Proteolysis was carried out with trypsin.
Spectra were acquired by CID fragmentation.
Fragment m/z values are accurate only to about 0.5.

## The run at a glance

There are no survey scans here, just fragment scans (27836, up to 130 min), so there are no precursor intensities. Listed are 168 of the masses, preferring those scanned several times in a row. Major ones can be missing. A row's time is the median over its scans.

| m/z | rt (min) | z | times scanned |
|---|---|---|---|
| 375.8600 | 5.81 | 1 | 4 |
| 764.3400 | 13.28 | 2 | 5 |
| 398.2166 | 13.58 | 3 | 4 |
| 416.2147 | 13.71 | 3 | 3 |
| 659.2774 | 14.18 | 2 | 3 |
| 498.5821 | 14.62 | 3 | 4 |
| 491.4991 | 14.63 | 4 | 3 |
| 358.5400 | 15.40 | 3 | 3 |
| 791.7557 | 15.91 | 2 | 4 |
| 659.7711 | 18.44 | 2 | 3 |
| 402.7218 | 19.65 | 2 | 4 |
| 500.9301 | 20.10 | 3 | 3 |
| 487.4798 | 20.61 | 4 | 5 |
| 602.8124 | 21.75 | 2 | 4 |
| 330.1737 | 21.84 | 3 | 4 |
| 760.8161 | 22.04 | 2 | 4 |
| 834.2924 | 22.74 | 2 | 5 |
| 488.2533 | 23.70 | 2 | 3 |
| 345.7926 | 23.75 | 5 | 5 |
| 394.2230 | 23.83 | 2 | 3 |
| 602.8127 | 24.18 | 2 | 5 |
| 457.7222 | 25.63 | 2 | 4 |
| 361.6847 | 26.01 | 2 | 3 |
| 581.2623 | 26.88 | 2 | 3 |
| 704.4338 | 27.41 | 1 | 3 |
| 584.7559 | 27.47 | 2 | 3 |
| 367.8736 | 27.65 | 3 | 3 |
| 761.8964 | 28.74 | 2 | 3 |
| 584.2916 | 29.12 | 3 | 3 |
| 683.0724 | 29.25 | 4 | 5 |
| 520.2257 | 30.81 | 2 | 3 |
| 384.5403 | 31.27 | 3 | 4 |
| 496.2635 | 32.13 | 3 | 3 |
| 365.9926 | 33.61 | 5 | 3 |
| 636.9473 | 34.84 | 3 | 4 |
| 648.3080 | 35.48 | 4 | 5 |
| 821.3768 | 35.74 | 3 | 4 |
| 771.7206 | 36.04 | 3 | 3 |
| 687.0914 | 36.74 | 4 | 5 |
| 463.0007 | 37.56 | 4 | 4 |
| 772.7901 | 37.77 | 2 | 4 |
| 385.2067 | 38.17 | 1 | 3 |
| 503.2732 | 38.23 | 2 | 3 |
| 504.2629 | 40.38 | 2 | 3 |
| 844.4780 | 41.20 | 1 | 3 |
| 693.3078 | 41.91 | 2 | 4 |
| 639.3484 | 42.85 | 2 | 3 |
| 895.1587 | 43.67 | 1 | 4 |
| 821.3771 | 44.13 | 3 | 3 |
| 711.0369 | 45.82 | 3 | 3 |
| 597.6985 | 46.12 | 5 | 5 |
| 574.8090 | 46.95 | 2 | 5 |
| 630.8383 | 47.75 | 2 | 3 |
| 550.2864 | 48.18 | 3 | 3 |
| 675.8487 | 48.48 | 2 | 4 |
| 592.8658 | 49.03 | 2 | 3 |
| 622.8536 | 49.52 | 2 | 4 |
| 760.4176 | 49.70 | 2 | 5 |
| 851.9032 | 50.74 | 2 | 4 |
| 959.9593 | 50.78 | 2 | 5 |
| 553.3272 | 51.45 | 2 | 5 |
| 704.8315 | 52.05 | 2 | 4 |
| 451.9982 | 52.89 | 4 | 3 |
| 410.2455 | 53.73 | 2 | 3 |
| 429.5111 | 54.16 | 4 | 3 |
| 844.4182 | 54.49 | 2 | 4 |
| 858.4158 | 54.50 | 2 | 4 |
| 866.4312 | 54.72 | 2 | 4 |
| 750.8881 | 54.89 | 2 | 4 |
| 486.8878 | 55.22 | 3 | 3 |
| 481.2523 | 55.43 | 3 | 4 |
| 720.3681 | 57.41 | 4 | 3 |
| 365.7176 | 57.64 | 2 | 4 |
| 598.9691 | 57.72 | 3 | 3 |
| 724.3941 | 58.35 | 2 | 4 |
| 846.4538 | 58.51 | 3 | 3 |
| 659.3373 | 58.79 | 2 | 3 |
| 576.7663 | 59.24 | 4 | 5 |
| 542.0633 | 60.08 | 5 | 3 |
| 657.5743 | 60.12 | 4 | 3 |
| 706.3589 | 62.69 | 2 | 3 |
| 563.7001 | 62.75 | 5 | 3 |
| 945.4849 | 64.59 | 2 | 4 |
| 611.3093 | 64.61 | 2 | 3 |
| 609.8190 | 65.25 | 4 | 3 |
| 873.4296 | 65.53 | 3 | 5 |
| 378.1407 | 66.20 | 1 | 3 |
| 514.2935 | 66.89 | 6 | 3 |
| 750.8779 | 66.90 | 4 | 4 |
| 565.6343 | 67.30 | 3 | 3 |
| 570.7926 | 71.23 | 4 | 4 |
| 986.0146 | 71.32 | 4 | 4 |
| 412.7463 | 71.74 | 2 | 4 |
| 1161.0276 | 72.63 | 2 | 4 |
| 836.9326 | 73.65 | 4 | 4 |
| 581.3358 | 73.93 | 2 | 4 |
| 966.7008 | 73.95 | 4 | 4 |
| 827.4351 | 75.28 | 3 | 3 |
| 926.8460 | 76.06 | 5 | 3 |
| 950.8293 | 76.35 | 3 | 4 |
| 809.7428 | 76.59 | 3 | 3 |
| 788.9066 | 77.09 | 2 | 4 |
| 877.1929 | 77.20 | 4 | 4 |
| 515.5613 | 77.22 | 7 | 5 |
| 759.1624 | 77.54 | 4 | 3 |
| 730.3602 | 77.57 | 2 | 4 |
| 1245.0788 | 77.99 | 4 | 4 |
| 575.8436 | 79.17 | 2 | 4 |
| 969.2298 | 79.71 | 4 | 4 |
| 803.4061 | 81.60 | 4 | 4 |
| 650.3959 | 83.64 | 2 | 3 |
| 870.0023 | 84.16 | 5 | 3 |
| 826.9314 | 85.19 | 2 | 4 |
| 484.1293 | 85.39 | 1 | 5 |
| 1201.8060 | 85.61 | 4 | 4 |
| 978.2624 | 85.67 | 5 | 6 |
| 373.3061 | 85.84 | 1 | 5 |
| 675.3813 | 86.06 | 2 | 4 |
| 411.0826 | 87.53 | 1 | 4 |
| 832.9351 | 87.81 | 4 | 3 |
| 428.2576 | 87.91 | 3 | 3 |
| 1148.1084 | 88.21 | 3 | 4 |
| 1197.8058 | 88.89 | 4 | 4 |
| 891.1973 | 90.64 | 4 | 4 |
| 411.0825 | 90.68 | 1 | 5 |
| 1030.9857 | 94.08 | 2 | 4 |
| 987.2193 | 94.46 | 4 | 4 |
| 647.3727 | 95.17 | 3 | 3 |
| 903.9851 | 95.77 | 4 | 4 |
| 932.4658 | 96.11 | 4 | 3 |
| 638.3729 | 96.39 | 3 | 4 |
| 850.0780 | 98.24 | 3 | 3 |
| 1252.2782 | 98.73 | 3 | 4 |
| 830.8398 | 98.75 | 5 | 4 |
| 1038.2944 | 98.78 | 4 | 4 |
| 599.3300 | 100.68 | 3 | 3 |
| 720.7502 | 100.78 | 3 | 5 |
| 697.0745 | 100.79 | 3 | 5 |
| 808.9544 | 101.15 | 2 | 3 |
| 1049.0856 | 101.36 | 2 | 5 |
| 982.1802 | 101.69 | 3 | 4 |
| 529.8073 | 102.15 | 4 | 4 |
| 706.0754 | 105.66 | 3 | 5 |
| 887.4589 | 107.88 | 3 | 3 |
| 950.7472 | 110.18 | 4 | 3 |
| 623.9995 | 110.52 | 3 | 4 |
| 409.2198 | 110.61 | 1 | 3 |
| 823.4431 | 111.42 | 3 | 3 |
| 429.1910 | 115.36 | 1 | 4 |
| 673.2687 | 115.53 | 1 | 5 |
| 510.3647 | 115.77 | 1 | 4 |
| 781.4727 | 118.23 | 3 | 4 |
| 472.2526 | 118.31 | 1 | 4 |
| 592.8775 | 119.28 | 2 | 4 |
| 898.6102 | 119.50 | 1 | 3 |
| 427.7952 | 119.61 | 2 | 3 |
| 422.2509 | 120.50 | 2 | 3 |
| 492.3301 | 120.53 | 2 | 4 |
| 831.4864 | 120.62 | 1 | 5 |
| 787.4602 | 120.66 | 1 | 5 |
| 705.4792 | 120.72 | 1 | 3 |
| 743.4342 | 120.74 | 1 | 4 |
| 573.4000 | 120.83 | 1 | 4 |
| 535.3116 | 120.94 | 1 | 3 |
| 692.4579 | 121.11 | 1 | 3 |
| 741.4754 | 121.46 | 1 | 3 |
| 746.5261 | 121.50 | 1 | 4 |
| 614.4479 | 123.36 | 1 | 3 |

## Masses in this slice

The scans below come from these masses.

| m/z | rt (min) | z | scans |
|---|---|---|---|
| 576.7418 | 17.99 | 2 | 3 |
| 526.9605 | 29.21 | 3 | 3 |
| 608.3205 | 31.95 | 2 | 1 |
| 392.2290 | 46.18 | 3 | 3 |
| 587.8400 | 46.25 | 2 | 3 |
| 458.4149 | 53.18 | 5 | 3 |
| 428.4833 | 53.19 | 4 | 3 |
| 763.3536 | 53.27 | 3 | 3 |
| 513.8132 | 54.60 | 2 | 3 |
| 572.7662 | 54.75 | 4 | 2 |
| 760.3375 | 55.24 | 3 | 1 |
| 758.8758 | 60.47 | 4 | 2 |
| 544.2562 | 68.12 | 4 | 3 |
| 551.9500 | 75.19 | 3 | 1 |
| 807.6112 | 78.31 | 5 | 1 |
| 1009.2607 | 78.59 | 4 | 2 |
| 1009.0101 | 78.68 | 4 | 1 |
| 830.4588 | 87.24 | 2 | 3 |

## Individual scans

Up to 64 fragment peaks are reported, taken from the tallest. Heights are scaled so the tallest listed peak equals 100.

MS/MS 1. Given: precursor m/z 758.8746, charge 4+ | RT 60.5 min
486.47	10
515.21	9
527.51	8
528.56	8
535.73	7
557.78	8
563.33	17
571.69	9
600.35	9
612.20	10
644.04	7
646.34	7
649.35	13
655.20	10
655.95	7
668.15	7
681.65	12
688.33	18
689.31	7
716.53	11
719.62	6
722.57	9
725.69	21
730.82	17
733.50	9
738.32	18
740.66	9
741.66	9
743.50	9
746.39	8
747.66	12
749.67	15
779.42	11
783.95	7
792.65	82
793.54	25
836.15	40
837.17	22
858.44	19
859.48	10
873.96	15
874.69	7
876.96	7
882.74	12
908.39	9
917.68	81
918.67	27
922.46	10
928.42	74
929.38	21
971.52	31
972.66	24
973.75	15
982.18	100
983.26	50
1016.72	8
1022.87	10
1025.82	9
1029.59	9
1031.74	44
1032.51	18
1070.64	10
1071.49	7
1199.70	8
Peaks accounted for:
  563.33 y5
  779.42 y7
  1029.59 y9
  644.04 y11^2+
  792.65 y14^2+
  836.15 y15^2+
  557.78 y15^3+
  917.68 y16^2+
  982.18 y17^2+
  1031.74 y18^2+
  688.33 y18^3+
  928.42 y24^3+
  743.50 b6
  858.44 b7
  971.52 b8
  486.47 b8^2+
  1070.64 b9
  535.73 b9^2+
  1199.70 b10
  600.35 b10^2+
  612.20 y16^3+ or b5-17
  873.96 b15^2+ or y23^3+
  859.48 b7 M+1
  972.66 b8 M+1
  1071.49 b9 M+1
Ranked matches:
1. IHYSQNDLVEYSPVTEKHLTDGMTVR, secure, 99%

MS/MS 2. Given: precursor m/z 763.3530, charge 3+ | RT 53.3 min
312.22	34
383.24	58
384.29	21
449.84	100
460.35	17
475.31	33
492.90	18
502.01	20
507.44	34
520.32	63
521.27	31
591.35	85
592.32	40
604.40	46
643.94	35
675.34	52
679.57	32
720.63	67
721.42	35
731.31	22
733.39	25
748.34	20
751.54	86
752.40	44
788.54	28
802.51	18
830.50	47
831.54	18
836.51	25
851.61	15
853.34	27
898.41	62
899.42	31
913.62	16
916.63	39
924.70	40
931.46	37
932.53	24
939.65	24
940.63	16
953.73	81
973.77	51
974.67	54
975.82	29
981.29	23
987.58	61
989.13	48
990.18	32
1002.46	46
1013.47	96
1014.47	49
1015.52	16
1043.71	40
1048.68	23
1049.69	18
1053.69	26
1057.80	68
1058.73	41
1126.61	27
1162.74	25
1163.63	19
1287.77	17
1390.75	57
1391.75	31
Peaks accounted for:
  312.22 y2
  383.24 y3
  520.32 y4
  591.35 y5
  751.54 y6
  898.41 y7
  449.84 y7^2+
  1013.47 y8
  507.44 y8^2+
  1126.61 y9
  643.94 y10^2+
  679.57 y11^2+
  851.61 y15^2+
  973.77 y17^2+
  720.63 y19^3+
  731.31 b7
  830.50 b8
  931.46 b9
  1002.46 b10
  502.01 b10^2+
  1390.75 b13
  953.73 b17^2+
  989.13 b18^2+
  1057.80 b19^2+
  733.39 y6-18
  492.90 b10-18^2+
  1048.68 b19-18^2+
  802.51 a8
  384.29 y3 M+1
  592.32 y5 M+1
  752.40 y6 M+1
  831.54 b8 M+1
  899.42 y7 M+1
  932.53 b9 M+1
  1014.47 y8 M+1
  1391.75 b13 M+1
Ranked matches:
1. EGRPFSGVTAC[+57.0215]LDFC[+57.0215]AHAHR, secure, 99%

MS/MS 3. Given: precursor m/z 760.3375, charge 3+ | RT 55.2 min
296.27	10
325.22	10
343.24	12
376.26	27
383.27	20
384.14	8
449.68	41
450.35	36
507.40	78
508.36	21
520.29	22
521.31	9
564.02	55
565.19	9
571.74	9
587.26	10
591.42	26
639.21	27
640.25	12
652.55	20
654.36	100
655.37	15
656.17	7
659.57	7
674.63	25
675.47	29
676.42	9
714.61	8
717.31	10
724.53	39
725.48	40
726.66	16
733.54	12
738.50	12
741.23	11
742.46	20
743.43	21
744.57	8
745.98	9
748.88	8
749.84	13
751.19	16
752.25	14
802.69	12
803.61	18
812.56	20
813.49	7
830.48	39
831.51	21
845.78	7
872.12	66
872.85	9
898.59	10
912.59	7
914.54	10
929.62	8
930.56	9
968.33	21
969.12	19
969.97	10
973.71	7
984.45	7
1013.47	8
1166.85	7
Against scan 2, the neutral mass is about 9.05 Da lighter. Recurring here: that scan's b8, y3, y4, y5, y7, y7^2+, y8 and y8^2+. Moved by the same mass, divided by the ion's charge: scan 2's y10^2+ to 639.21.
Peaks accounted for:
  383.27 y3
  520.29 y4
  591.42 y5
  296.27 y5^2+
  376.26 y6^2+
  898.59 y7
  449.68 y7^2+
  1013.47 y8
  507.40 y8^2+
  564.02 y9^2+
  639.21 y10^2+
  725.48 y12^2+
  803.61 y14^2+
  343.24 b3
  587.26 b5
  830.48 b8
  325.22 b3-18
  812.56 b8-18
  521.31 y4 M+1
  831.51 b8 M+1
Ranked matches:
1. EGRPFSGVTAC[+47.9847]LDFC[+57.0215]AHAHR, probable, 90%

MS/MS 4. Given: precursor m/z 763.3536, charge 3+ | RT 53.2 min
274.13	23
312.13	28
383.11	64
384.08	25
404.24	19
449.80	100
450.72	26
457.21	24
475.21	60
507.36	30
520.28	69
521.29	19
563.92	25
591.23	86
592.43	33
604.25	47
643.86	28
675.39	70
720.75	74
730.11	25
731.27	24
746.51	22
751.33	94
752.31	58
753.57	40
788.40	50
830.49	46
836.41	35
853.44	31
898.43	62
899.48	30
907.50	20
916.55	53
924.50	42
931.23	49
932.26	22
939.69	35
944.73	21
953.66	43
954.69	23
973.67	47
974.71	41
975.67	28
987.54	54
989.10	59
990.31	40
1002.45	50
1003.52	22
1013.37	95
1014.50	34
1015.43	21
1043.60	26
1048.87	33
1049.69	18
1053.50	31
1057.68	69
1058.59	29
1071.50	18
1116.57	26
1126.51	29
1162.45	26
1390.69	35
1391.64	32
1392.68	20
Same precursor as scan 2 and at about the same time. Shared peaks include that scan's y6, y7, y7^2+, y8, y8^2+, y9, y10^2+ and y17^2+.
Peaks accounted for:
  312.13 y2
  383.11 y3
  520.28 y4
  591.23 y5
  751.33 y6
  898.43 y7
  449.80 y7^2+
  1013.37 y8
  507.36 y8^2+
  1126.51 y9
  563.92 y9^2+
  643.86 y10^2+
  730.11 y12^2+
  973.67 y17^2+
  830.49 b8
  931.23 b9
  1002.45 b10
  1162.45 b11
  1390.69 b13
  953.66 b17^2+
  989.10 b18^2+
  1057.68 b19^2+
  1071.50 y19-17^2+ or y19-18^2+
  521.29 y4 M+1
  592.43 y5 M+1
  752.31 y6 M+1
  899.48 y7 M+1
  932.26 b9 M+1
  1003.52 b10 M+1
  1014.50 y8 M+1
  1391.64 b13 M+1
Ranked matches:
1. EGRPFSGVTAC[+57.0215]LDFC[+57.0215]AHAHR, secure, 99%

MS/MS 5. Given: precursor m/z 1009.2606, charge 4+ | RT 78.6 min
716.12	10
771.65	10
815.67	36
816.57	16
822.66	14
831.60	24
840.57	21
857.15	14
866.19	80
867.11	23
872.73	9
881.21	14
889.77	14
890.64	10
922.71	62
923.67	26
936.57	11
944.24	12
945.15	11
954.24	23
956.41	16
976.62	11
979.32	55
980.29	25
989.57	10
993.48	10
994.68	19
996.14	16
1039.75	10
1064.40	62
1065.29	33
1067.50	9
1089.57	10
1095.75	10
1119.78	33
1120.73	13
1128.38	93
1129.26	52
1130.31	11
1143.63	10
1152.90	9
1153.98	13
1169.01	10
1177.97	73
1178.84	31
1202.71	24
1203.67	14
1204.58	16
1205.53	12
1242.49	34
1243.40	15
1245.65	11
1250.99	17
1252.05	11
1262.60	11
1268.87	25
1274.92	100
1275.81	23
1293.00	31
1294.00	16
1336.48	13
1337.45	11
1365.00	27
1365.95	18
Peaks accounted for:
  815.67 y14^2+
  866.19 y15^2+
  922.71 y16^2+
  979.32 y17^2+
  1064.40 y19^2+
  1128.38 y20^2+
  1177.97 y21^2+
  1242.49 y22^2+
  1293.00 y23^2+
  1336.48 y24^2+
  1365.00 y25^2+
  1089.57 b10
  1204.58 b11
  840.57 b16^2+
  954.24 b18^2+
  1095.75 b21^2+
  1205.53 b11 M+1
Ranked matches:
1. IVSEFGRDANDTGSTEVQVALLTAQINHLQGHFAEHK selected as M+1, favoured, 80%

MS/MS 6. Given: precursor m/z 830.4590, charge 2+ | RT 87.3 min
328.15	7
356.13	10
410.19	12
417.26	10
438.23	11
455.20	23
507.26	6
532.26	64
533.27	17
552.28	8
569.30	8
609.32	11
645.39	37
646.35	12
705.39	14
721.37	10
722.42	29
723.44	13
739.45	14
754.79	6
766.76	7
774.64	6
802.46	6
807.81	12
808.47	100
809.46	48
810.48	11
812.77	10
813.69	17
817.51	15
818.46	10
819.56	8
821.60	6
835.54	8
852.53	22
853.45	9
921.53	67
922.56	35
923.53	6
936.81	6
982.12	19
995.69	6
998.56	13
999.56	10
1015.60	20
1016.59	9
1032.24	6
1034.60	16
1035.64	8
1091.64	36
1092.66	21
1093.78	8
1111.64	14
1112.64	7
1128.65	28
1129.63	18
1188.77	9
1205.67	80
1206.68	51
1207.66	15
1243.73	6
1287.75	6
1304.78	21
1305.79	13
Peaks accounted for:
  417.26 y3
  532.26 y4
  645.39 y5
  808.47 y6
  921.53 y7
  1034.60 y8
  1091.64 y9
  1205.67 y10
  1304.78 y11
  356.13 b4
  455.20 b5
  569.30 b6
  739.45 b8
  852.53 b9
  1015.60 b10
  1128.65 b11
  1243.73 b12
  1287.75 y11-17
  438.23 b5-17
  552.28 b6-17
  609.32 b7-17
  721.37 b8-18
  722.42 b8-17
  835.54 b9-17
  998.56 b10-17
  1111.64 b11-17
  328.15 a4
  821.60 prec-18^2+
  533.27 y4 M+1
  646.35 y5 M+1
  723.44 b8-17 M+1
  809.46 y6 M+1
  853.45 b9 M+1
  922.56 y7 M+1
  999.56 b10-17 M+1
  1035.64 y8 M+1
  1092.66 y9 M+1
  1112.64 b11-17 M+1
  1129.63 b11 M+1
  1206.68 y10 M+1
  1305.79 y11 M+1
Ranked matches:
1. GANLVNGLLYIDLER, secure, 99%

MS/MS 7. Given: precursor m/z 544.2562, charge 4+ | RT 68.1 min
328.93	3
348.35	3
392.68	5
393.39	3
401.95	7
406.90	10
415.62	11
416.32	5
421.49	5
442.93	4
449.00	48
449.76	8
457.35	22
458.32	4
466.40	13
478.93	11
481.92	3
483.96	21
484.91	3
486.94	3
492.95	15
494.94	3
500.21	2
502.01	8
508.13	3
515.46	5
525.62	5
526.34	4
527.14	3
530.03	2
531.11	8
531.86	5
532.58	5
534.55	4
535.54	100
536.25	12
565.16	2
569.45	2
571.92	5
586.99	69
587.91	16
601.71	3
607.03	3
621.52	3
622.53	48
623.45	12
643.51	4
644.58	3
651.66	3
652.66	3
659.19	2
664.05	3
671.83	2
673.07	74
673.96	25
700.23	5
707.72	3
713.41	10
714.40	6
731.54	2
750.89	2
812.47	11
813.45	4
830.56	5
Compared with scan 2, the neutral mass is about 114.04 Da lighter. Shared peaks include that scan's b8. Moved by the same mass, divided by the ion's charge: that scan's y10^2+ to 586.99, y11^2+ to 622.53.
Peaks accounted for:
  478.93 y8^2+
  535.54 y9^2+
  586.99 y10^2+
  622.53 y11^2+
  673.07 y12^2+
  449.00 y12^3+
  830.56 b8
  466.40 b9^2+
  812.47 b8-18
  492.95 b10-18^2+
  415.62 b8^2+ or y11^3+
  713.41 b7-18 or y13-18^2+
Ranked matches:
1. EGRPFSGVTACLDFCAHAHR, secure, 99%

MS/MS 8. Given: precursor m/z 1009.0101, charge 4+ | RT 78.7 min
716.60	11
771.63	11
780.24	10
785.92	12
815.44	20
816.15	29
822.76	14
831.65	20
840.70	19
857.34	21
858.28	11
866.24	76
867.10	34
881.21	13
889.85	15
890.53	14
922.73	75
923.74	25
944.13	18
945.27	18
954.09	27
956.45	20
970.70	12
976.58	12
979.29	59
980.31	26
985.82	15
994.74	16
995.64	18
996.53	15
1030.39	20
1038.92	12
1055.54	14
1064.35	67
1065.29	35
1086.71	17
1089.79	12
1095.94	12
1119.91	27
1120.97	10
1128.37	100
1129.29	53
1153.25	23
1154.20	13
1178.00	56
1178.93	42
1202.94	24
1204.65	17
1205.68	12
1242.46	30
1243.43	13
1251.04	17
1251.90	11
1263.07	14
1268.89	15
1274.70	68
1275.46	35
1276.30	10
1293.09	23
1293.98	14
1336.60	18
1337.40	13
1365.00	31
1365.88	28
Peaks accounted for:
  866.24 y15^2+
  922.73 y16^2+
  979.29 y17^2+
  1064.35 y19^2+
  1128.37 y20^2+
  1178.00 y21^2+
  1242.46 y22^2+
  1365.00 y25^2+
  1274.70 y35^3+
  1204.65 b11
  954.09 b18^2+
  1038.92 b20^2+
  1205.68 b11 M+1
Ranked matches:
1. IVSEFGRDANDTGSTEVQVALLTAQINHLQGHFAEHK, probable, 90%

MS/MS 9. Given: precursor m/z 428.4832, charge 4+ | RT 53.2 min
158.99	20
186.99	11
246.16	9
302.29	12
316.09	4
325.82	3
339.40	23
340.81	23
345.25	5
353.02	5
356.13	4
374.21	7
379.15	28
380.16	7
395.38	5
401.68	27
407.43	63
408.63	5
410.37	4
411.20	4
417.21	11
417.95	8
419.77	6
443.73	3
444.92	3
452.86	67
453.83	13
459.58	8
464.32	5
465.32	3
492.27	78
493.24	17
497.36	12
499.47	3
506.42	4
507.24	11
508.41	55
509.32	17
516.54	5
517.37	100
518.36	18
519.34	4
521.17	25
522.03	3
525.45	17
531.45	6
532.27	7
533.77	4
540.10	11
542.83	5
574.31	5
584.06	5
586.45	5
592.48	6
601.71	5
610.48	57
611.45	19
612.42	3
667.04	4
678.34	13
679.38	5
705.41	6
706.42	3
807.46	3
Peaks accounted for:
  246.16 y2
  374.21 y3
  574.31 y5
  705.41 y6
  417.21 y7^2+
  452.86 y8^2+
  302.29 y8^3+
  517.37 y9^2+
  610.48 y10^2+
  407.43 y10^3+
  667.04 y11^2+
  525.45 y14^3+
  379.15 b4
  492.27 b5
  678.34 b6
  807.46 b7
  508.41 y9-18^2+
  158.99 immonium W
  380.16 b4 M+1
  493.24 b5 M+1
  679.38 b6 M+1
  706.42 y6 M+1
Ranked matches:
1. HGLALWEAKMAEKAR, secure, 99%

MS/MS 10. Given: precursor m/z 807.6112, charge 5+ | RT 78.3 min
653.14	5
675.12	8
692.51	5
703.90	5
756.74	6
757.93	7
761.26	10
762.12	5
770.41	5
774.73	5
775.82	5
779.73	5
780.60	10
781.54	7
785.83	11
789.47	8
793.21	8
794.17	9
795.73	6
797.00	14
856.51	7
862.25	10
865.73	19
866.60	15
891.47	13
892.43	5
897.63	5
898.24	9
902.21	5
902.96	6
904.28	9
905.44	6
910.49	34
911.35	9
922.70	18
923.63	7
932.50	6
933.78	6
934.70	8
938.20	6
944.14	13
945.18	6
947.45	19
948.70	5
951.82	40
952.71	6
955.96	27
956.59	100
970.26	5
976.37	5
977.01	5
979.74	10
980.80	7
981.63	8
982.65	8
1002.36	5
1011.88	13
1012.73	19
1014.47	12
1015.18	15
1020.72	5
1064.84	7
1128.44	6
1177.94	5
Peaks accounted for:
  922.70 y16^2+
  862.25 y23^3+
  891.47 y24^3+
  910.49 y25^3+
  944.14 y26^3+
  789.47 b7
  947.45 a9
  904.28 b8 or y25-18^3+
  1014.47 y18^2+ or y28-18^3+
Ranked matches:
1. IVSEFGRDANDTGSTEVQVALLTAQINHLQGHFAEHK selected as M+1, favoured, 70%

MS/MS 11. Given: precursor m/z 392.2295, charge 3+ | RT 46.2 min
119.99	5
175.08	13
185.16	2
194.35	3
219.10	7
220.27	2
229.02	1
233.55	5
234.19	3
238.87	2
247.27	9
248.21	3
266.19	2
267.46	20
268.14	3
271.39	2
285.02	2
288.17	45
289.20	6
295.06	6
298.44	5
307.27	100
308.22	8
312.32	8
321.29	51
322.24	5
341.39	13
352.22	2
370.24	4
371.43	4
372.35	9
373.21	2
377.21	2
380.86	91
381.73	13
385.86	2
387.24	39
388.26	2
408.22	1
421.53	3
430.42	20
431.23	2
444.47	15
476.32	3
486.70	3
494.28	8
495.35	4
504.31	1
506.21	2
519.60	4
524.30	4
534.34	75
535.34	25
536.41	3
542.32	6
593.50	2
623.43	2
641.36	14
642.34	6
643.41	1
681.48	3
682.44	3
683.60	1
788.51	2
Peaks accounted for:
  175.08 y1
  288.17 y2
  387.24 y3
  534.34 y4
  267.46 y4^2+
  681.48 y5
  341.39 y5^2+
  494.28 b4
  641.36 b5
  321.29 b5^2+
  788.51 b6
  444.47 b7^2+
  370.24 y3-17
  119.99 immonium F
  388.26 y3 M+1
  535.34 y4 M+1
  642.34 b5 M+1
Ranked matches:
1. HKEVFFVIR, secure, 99%

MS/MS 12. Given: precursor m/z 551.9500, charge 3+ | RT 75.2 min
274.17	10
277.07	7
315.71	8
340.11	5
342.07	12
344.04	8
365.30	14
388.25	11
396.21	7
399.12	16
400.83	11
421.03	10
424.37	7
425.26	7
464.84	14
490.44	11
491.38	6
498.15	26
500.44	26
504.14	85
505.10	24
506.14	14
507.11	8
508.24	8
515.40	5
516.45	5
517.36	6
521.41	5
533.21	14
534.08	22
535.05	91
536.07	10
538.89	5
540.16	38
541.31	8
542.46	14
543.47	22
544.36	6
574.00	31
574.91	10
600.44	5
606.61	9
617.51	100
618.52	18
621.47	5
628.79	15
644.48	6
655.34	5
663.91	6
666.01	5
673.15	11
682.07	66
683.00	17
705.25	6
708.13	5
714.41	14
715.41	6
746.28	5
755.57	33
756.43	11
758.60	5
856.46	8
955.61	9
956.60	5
Peaks accounted for:
  315.71 y5^2+
  365.30 y6^2+
  400.83 y7^2+
  464.84 y8^2+
  500.44 y9^2+
  574.00 y10^2+
  617.51 y11^2+
  682.07 y12^2+
  755.57 y13^2+
  533.21 y14^3+
  421.03 b4
  655.34 b6
  274.17 b3-18
  504.14 y13^3+ or b10-18^2+
Ranked matches:
1. GSFESFAQAVRDIAR, secure, 99%

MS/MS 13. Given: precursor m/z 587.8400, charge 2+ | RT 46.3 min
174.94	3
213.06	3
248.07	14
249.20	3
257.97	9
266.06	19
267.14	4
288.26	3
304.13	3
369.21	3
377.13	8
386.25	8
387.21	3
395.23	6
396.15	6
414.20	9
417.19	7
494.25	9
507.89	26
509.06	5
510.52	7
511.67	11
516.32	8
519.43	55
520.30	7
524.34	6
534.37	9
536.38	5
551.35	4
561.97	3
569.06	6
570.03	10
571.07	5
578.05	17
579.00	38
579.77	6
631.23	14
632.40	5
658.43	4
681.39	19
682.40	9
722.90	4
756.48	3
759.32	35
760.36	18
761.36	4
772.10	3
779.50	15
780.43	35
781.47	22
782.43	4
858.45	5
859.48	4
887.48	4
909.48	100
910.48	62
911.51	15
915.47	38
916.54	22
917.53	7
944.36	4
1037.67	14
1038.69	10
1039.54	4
The same neutral mass as scan 11, in a different charge state and at about the same time. Recurring here: that scan's b4, y2, y3, y4 and y5.
Peaks accounted for:
  288.26 y2
  387.21 y3
  534.37 y4
  681.39 y5
  780.43 y6
  909.48 y7
  1037.67 y8
  519.43 y8^2+
  266.06 b2
  395.23 b3
  494.25 b4
  887.48 b7
  369.21 y3-18
  516.32 y4-18
  248.07 b2-18
  377.13 b3-18
  579.00 prec-18^2+
  682.40 y5 M+1
  781.47 y6 M+1
  910.48 y7 M+1
  1038.69 y8 M+1
Ranked matches:
1. HKEVFFVIR, secure, 99%

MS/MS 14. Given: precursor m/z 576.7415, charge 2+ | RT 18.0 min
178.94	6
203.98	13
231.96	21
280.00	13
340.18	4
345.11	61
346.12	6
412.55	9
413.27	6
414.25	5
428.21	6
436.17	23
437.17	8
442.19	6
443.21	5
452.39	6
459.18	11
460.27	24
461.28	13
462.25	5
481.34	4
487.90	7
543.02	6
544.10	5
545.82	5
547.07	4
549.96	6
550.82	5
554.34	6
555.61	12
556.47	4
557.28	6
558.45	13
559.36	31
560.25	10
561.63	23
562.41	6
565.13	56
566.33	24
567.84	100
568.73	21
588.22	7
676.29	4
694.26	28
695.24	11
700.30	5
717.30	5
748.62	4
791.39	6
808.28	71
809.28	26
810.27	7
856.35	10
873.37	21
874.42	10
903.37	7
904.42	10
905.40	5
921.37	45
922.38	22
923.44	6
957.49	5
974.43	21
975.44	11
Peaks accounted for:
  178.94 y1
  280.00 y2
  436.17 y3
  565.13 y4
  694.26 y5
  808.28 y6
  921.37 y7
  231.96 b2
  345.11 b3
  459.18 b4
  588.22 b5
  717.30 b6
  873.37 b7
  974.43 b8
  676.29 y5-18
  903.37 y7-18
  904.42 y7-17
  442.19 b4-17
  700.30 b6-17
  856.35 b7-17
  203.98 a2
  567.84 prec-18^2+
  437.17 y3 M+1
  695.24 y5 M+1
  809.28 y6 M+1
  874.42 b7 M+1
  905.40 y7-17 M+1
  922.38 y7 M+1
  975.44 b8 M+1
Ranked matches:
1. C[+57.0215]ALNEERTC[+57.0215], secure, 99%

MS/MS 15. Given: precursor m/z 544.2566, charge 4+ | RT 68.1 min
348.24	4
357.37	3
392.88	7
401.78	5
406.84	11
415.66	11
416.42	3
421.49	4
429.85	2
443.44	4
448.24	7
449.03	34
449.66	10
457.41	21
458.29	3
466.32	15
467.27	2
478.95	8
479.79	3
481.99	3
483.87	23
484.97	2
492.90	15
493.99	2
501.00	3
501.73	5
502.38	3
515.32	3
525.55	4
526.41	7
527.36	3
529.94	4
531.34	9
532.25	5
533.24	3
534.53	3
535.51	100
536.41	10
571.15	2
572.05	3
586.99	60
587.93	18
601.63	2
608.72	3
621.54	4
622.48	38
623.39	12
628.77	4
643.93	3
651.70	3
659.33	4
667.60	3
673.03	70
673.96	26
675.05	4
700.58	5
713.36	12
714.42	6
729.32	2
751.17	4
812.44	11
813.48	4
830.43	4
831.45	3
Same precursor as scan 7 and at about the same time. Shared peaks include scan 7's b8, b9^2+, y8^2+, y9^2+, y10^2+, y11^2+, y12^2+ and y12^3+.
Peaks accounted for:
  478.95 y8^2+
  535.51 y9^2+
  586.99 y10^2+
  622.48 y11^2+
  673.03 y12^2+
  449.03 y12^3+
  830.43 b8
  466.32 b9^2+
  812.44 b8-18
  492.90 b10-18^2+
  415.66 b8^2+ or y11^3+
  713.36 b7-18 or y13-18^2+
  831.45 b8 M+1
Ranked matches:
1. EGRPFSGVTACLDFCAHAHR, secure, 99%

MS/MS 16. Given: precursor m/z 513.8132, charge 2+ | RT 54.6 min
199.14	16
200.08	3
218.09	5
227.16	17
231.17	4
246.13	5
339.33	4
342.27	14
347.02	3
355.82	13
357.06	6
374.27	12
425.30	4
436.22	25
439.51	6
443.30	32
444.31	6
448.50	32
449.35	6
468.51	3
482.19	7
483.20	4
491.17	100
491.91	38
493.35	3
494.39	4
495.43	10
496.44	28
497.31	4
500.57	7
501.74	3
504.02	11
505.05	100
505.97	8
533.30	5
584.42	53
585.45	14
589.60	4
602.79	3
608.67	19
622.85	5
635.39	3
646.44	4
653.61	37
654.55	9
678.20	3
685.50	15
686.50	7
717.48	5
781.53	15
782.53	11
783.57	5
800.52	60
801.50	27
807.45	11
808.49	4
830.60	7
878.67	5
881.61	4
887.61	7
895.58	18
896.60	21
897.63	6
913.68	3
Peaks accounted for:
  246.13 y2
  374.27 y3
  584.42 y5
  685.50 y6
  800.52 y7
  913.68 y8
  227.16 b2
  342.27 b3
  443.30 b4
  653.61 b6
  781.53 b7
  895.58 b8
  896.60 y8-17
  425.30 b4-18
  635.39 b6-18
  199.14 a2
  448.50 b8^2+ or y8-18^2+
  505.05 prec-18^2+
  444.31 b4 M+1
  585.45 y5 M+1
  654.55 b6 M+1
  686.50 y6 M+1
  801.50 y7 M+1
  897.63 y8-17 M+1
Ranked matches:
1. LLDTPIKNL, secure, 99%

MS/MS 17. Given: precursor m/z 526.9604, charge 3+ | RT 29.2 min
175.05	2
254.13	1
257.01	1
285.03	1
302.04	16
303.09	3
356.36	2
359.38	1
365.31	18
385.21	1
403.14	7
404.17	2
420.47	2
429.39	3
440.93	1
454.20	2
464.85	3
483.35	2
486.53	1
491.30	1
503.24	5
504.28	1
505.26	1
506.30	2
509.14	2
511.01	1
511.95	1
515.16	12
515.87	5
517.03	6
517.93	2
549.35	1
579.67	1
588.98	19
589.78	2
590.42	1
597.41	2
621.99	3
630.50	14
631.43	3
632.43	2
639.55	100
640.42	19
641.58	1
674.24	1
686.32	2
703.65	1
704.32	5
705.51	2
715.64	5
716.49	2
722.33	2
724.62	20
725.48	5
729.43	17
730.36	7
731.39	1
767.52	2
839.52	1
Peaks accounted for:
  503.24 y4
  729.43 y6
  365.31 y6^2+
  429.39 y7^2+
  464.85 y8^2+
  515.16 y9^2+
  588.98 y10^2+
  639.55 y11^2+
  724.62 y12^2+
  302.04 b2
  403.14 b3
  722.33 b6
  704.32 b6-18
  630.50 y11-18^2+ or b11-17^2+
  404.17 b3 M+1
  504.28 y4 M+1
  705.51 b6-18 M+1
  730.36 y6 M+1
Ranked matches:
1. MK[+42.0106]TFTAKPETVKR, secure, 98%

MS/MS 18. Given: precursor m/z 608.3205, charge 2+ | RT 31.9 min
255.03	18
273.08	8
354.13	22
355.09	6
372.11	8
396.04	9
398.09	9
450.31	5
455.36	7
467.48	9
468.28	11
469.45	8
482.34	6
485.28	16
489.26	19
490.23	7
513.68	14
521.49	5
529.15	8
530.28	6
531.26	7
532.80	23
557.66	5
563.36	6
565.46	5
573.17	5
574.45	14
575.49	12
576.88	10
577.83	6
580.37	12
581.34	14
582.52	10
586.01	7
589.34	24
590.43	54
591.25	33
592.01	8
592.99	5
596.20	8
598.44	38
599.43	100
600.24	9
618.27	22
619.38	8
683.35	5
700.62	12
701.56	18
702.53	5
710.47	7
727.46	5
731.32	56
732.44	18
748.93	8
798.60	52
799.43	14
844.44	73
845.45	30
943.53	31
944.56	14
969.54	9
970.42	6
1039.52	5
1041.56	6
Peaks accounted for:
  489.26 y4
  618.27 y5
  731.32 y6
  844.44 y7
  943.53 y8
  273.08 b3
  372.11 b4
  485.28 b5
  598.44 b6
  727.46 b7
  1041.56 b10
  255.03 b3-18
  354.13 b4-18
  468.28 b5-17
  580.37 b6-18
  581.34 b6-17
  710.47 b7-17
  599.43 prec-18^2+
  490.23 y4 M+1
  619.38 y5 M+1
  732.44 y6 M+1
  845.45 y7 M+1
  944.56 y8 M+1
Ranked matches:
1. NGTVILENEAR, secure, 99%

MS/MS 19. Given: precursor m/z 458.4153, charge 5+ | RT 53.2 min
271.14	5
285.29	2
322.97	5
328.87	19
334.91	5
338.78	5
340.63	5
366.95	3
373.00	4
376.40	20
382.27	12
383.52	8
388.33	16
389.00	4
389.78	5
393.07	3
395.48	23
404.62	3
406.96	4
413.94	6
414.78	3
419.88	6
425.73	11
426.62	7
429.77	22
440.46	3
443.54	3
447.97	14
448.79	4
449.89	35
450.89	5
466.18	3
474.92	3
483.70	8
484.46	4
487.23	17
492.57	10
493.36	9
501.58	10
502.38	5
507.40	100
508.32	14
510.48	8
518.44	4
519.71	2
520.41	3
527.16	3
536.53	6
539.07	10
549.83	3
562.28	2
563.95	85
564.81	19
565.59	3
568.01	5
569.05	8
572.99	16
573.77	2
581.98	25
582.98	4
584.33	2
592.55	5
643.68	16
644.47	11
Same neutral mass as scan 4, at another charge and at about the same time. Recurring here: that scan's y7^2+, y8^2+ and y9^2+.
Peaks accounted for:
  376.40 y6^2+
  449.89 y7^2+
  507.40 y8^2+
  563.95 y9^2+
  429.77 y10^3+
  487.23 y12^3+
  539.07 y14^3+
  581.98 b11^2+
Ranked matches:
1. EGRPFSGVTAC[+57.0215]LDFC[+57.0215]AHAHR, secure, 99%

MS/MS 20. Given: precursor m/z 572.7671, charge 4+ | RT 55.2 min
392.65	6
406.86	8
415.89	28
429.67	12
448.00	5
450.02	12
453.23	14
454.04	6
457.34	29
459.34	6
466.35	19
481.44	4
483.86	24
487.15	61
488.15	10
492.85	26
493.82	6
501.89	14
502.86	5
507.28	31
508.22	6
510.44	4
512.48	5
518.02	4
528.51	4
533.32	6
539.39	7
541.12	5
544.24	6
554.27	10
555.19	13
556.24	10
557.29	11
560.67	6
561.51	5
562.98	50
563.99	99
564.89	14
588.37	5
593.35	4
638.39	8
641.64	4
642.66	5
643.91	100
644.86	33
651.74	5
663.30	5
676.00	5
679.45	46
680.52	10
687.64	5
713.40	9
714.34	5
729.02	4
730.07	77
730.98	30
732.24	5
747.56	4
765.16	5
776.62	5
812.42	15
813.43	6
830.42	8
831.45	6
Same neutral mass as scan 4, at another charge, but 2 min later. Recurring here: scan 4's b8, y8^2+, y9^2+, y10^2+ and y12^2+.
Peaks accounted for:
  507.28 y8^2+
  563.99 y9^2+
  643.91 y10^2+
  429.67 y10^3+
  679.45 y11^2+
  730.07 y12^2+
  487.15 y12^3+
  830.42 b8
  415.89 b8^2+
  466.35 b9^2+
  501.89 b10^2+
  713.40 b7-18
  812.42 b8-18
  492.85 b10-18^2+
Ranked matches:
1. EGRPFSGVTAC[+57.0215]LDFC[+57.0215]AHAHR, probable, 90%

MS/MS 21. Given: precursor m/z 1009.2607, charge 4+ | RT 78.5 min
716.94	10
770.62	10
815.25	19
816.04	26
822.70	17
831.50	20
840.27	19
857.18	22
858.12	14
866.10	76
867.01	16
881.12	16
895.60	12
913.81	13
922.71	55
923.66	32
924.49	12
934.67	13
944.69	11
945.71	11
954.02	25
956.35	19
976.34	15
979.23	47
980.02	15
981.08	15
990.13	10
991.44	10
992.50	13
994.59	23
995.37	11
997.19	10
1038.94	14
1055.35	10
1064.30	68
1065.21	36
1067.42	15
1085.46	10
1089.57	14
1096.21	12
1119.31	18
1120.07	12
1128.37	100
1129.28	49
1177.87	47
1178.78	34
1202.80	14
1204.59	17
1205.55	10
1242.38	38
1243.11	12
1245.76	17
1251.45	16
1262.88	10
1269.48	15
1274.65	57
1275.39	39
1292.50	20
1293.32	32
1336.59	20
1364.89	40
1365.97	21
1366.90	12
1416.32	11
Peaks accounted for:
  866.10 y15^2+
  922.71 y16^2+
  979.23 y17^2+
  1064.30 y19^2+
  1128.37 y20^2+
  1177.87 y21^2+
  1242.38 y22^2+
  1336.59 y24^2+
  1364.89 y25^2+
  1274.65 y35^3+
  1089.57 b10
  1204.59 b11
  954.02 b18^2+
  1038.94 b20^2+
  1202.80 b23^2+
  1205.55 b11 M+1
Ranked matches:
1. IVSEFGRDANDTGSTEVQVALLTAQINHLQGHFAEHK selected as M+1, probable, 90%

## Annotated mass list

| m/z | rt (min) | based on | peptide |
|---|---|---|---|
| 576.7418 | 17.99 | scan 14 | C[+57.0215]ALNEERTC[+57.0215] |
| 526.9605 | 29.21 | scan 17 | MK[+42.0106]TFTAKPETVKR |
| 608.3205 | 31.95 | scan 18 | NGTVILENEAR |
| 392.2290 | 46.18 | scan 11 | HKEVFFVIR |
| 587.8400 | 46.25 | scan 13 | HKEVFFVIR |
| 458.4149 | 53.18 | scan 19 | EGRPFSGVTAC[+57.0215]LDFC[+57.0215]AHAHR |
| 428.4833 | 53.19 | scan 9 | HGLALWEAKMAEKAR |
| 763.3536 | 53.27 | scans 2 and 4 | EGRPFSGVTAC[+57.0215]LDFC[+57.0215]AHAHR |
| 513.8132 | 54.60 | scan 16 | LLDTPIKNL |
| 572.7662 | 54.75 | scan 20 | EGRPFSGVTAC[+57.0215]LDFC[+57.0215]AHAHR |
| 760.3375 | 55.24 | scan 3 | EGRPFSGVTAC[+47.9847]LDFC[+57.0215]AHAHR |
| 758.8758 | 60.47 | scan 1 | IHYSQNDLVEYSPVTEKHLTDGMTVR |
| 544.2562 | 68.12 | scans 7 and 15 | EGRPFSGVTACLDFCAHAHR |
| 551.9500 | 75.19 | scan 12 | GSFESFAQAVRDIAR |
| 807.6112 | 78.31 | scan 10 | IVSEFGRDANDTGSTEVQVALLTAQINHLQGHFAEHK selected as M+1 (uncertain) |
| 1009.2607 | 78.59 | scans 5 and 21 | IVSEFGRDANDTGSTEVQVALLTAQINHLQGHFAEHK selected as M+1 |
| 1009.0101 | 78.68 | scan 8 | IVSEFGRDANDTGSTEVQVALLTAQINHLQGHFAEHK |
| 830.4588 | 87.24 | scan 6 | GANLVNGLLYIDLER |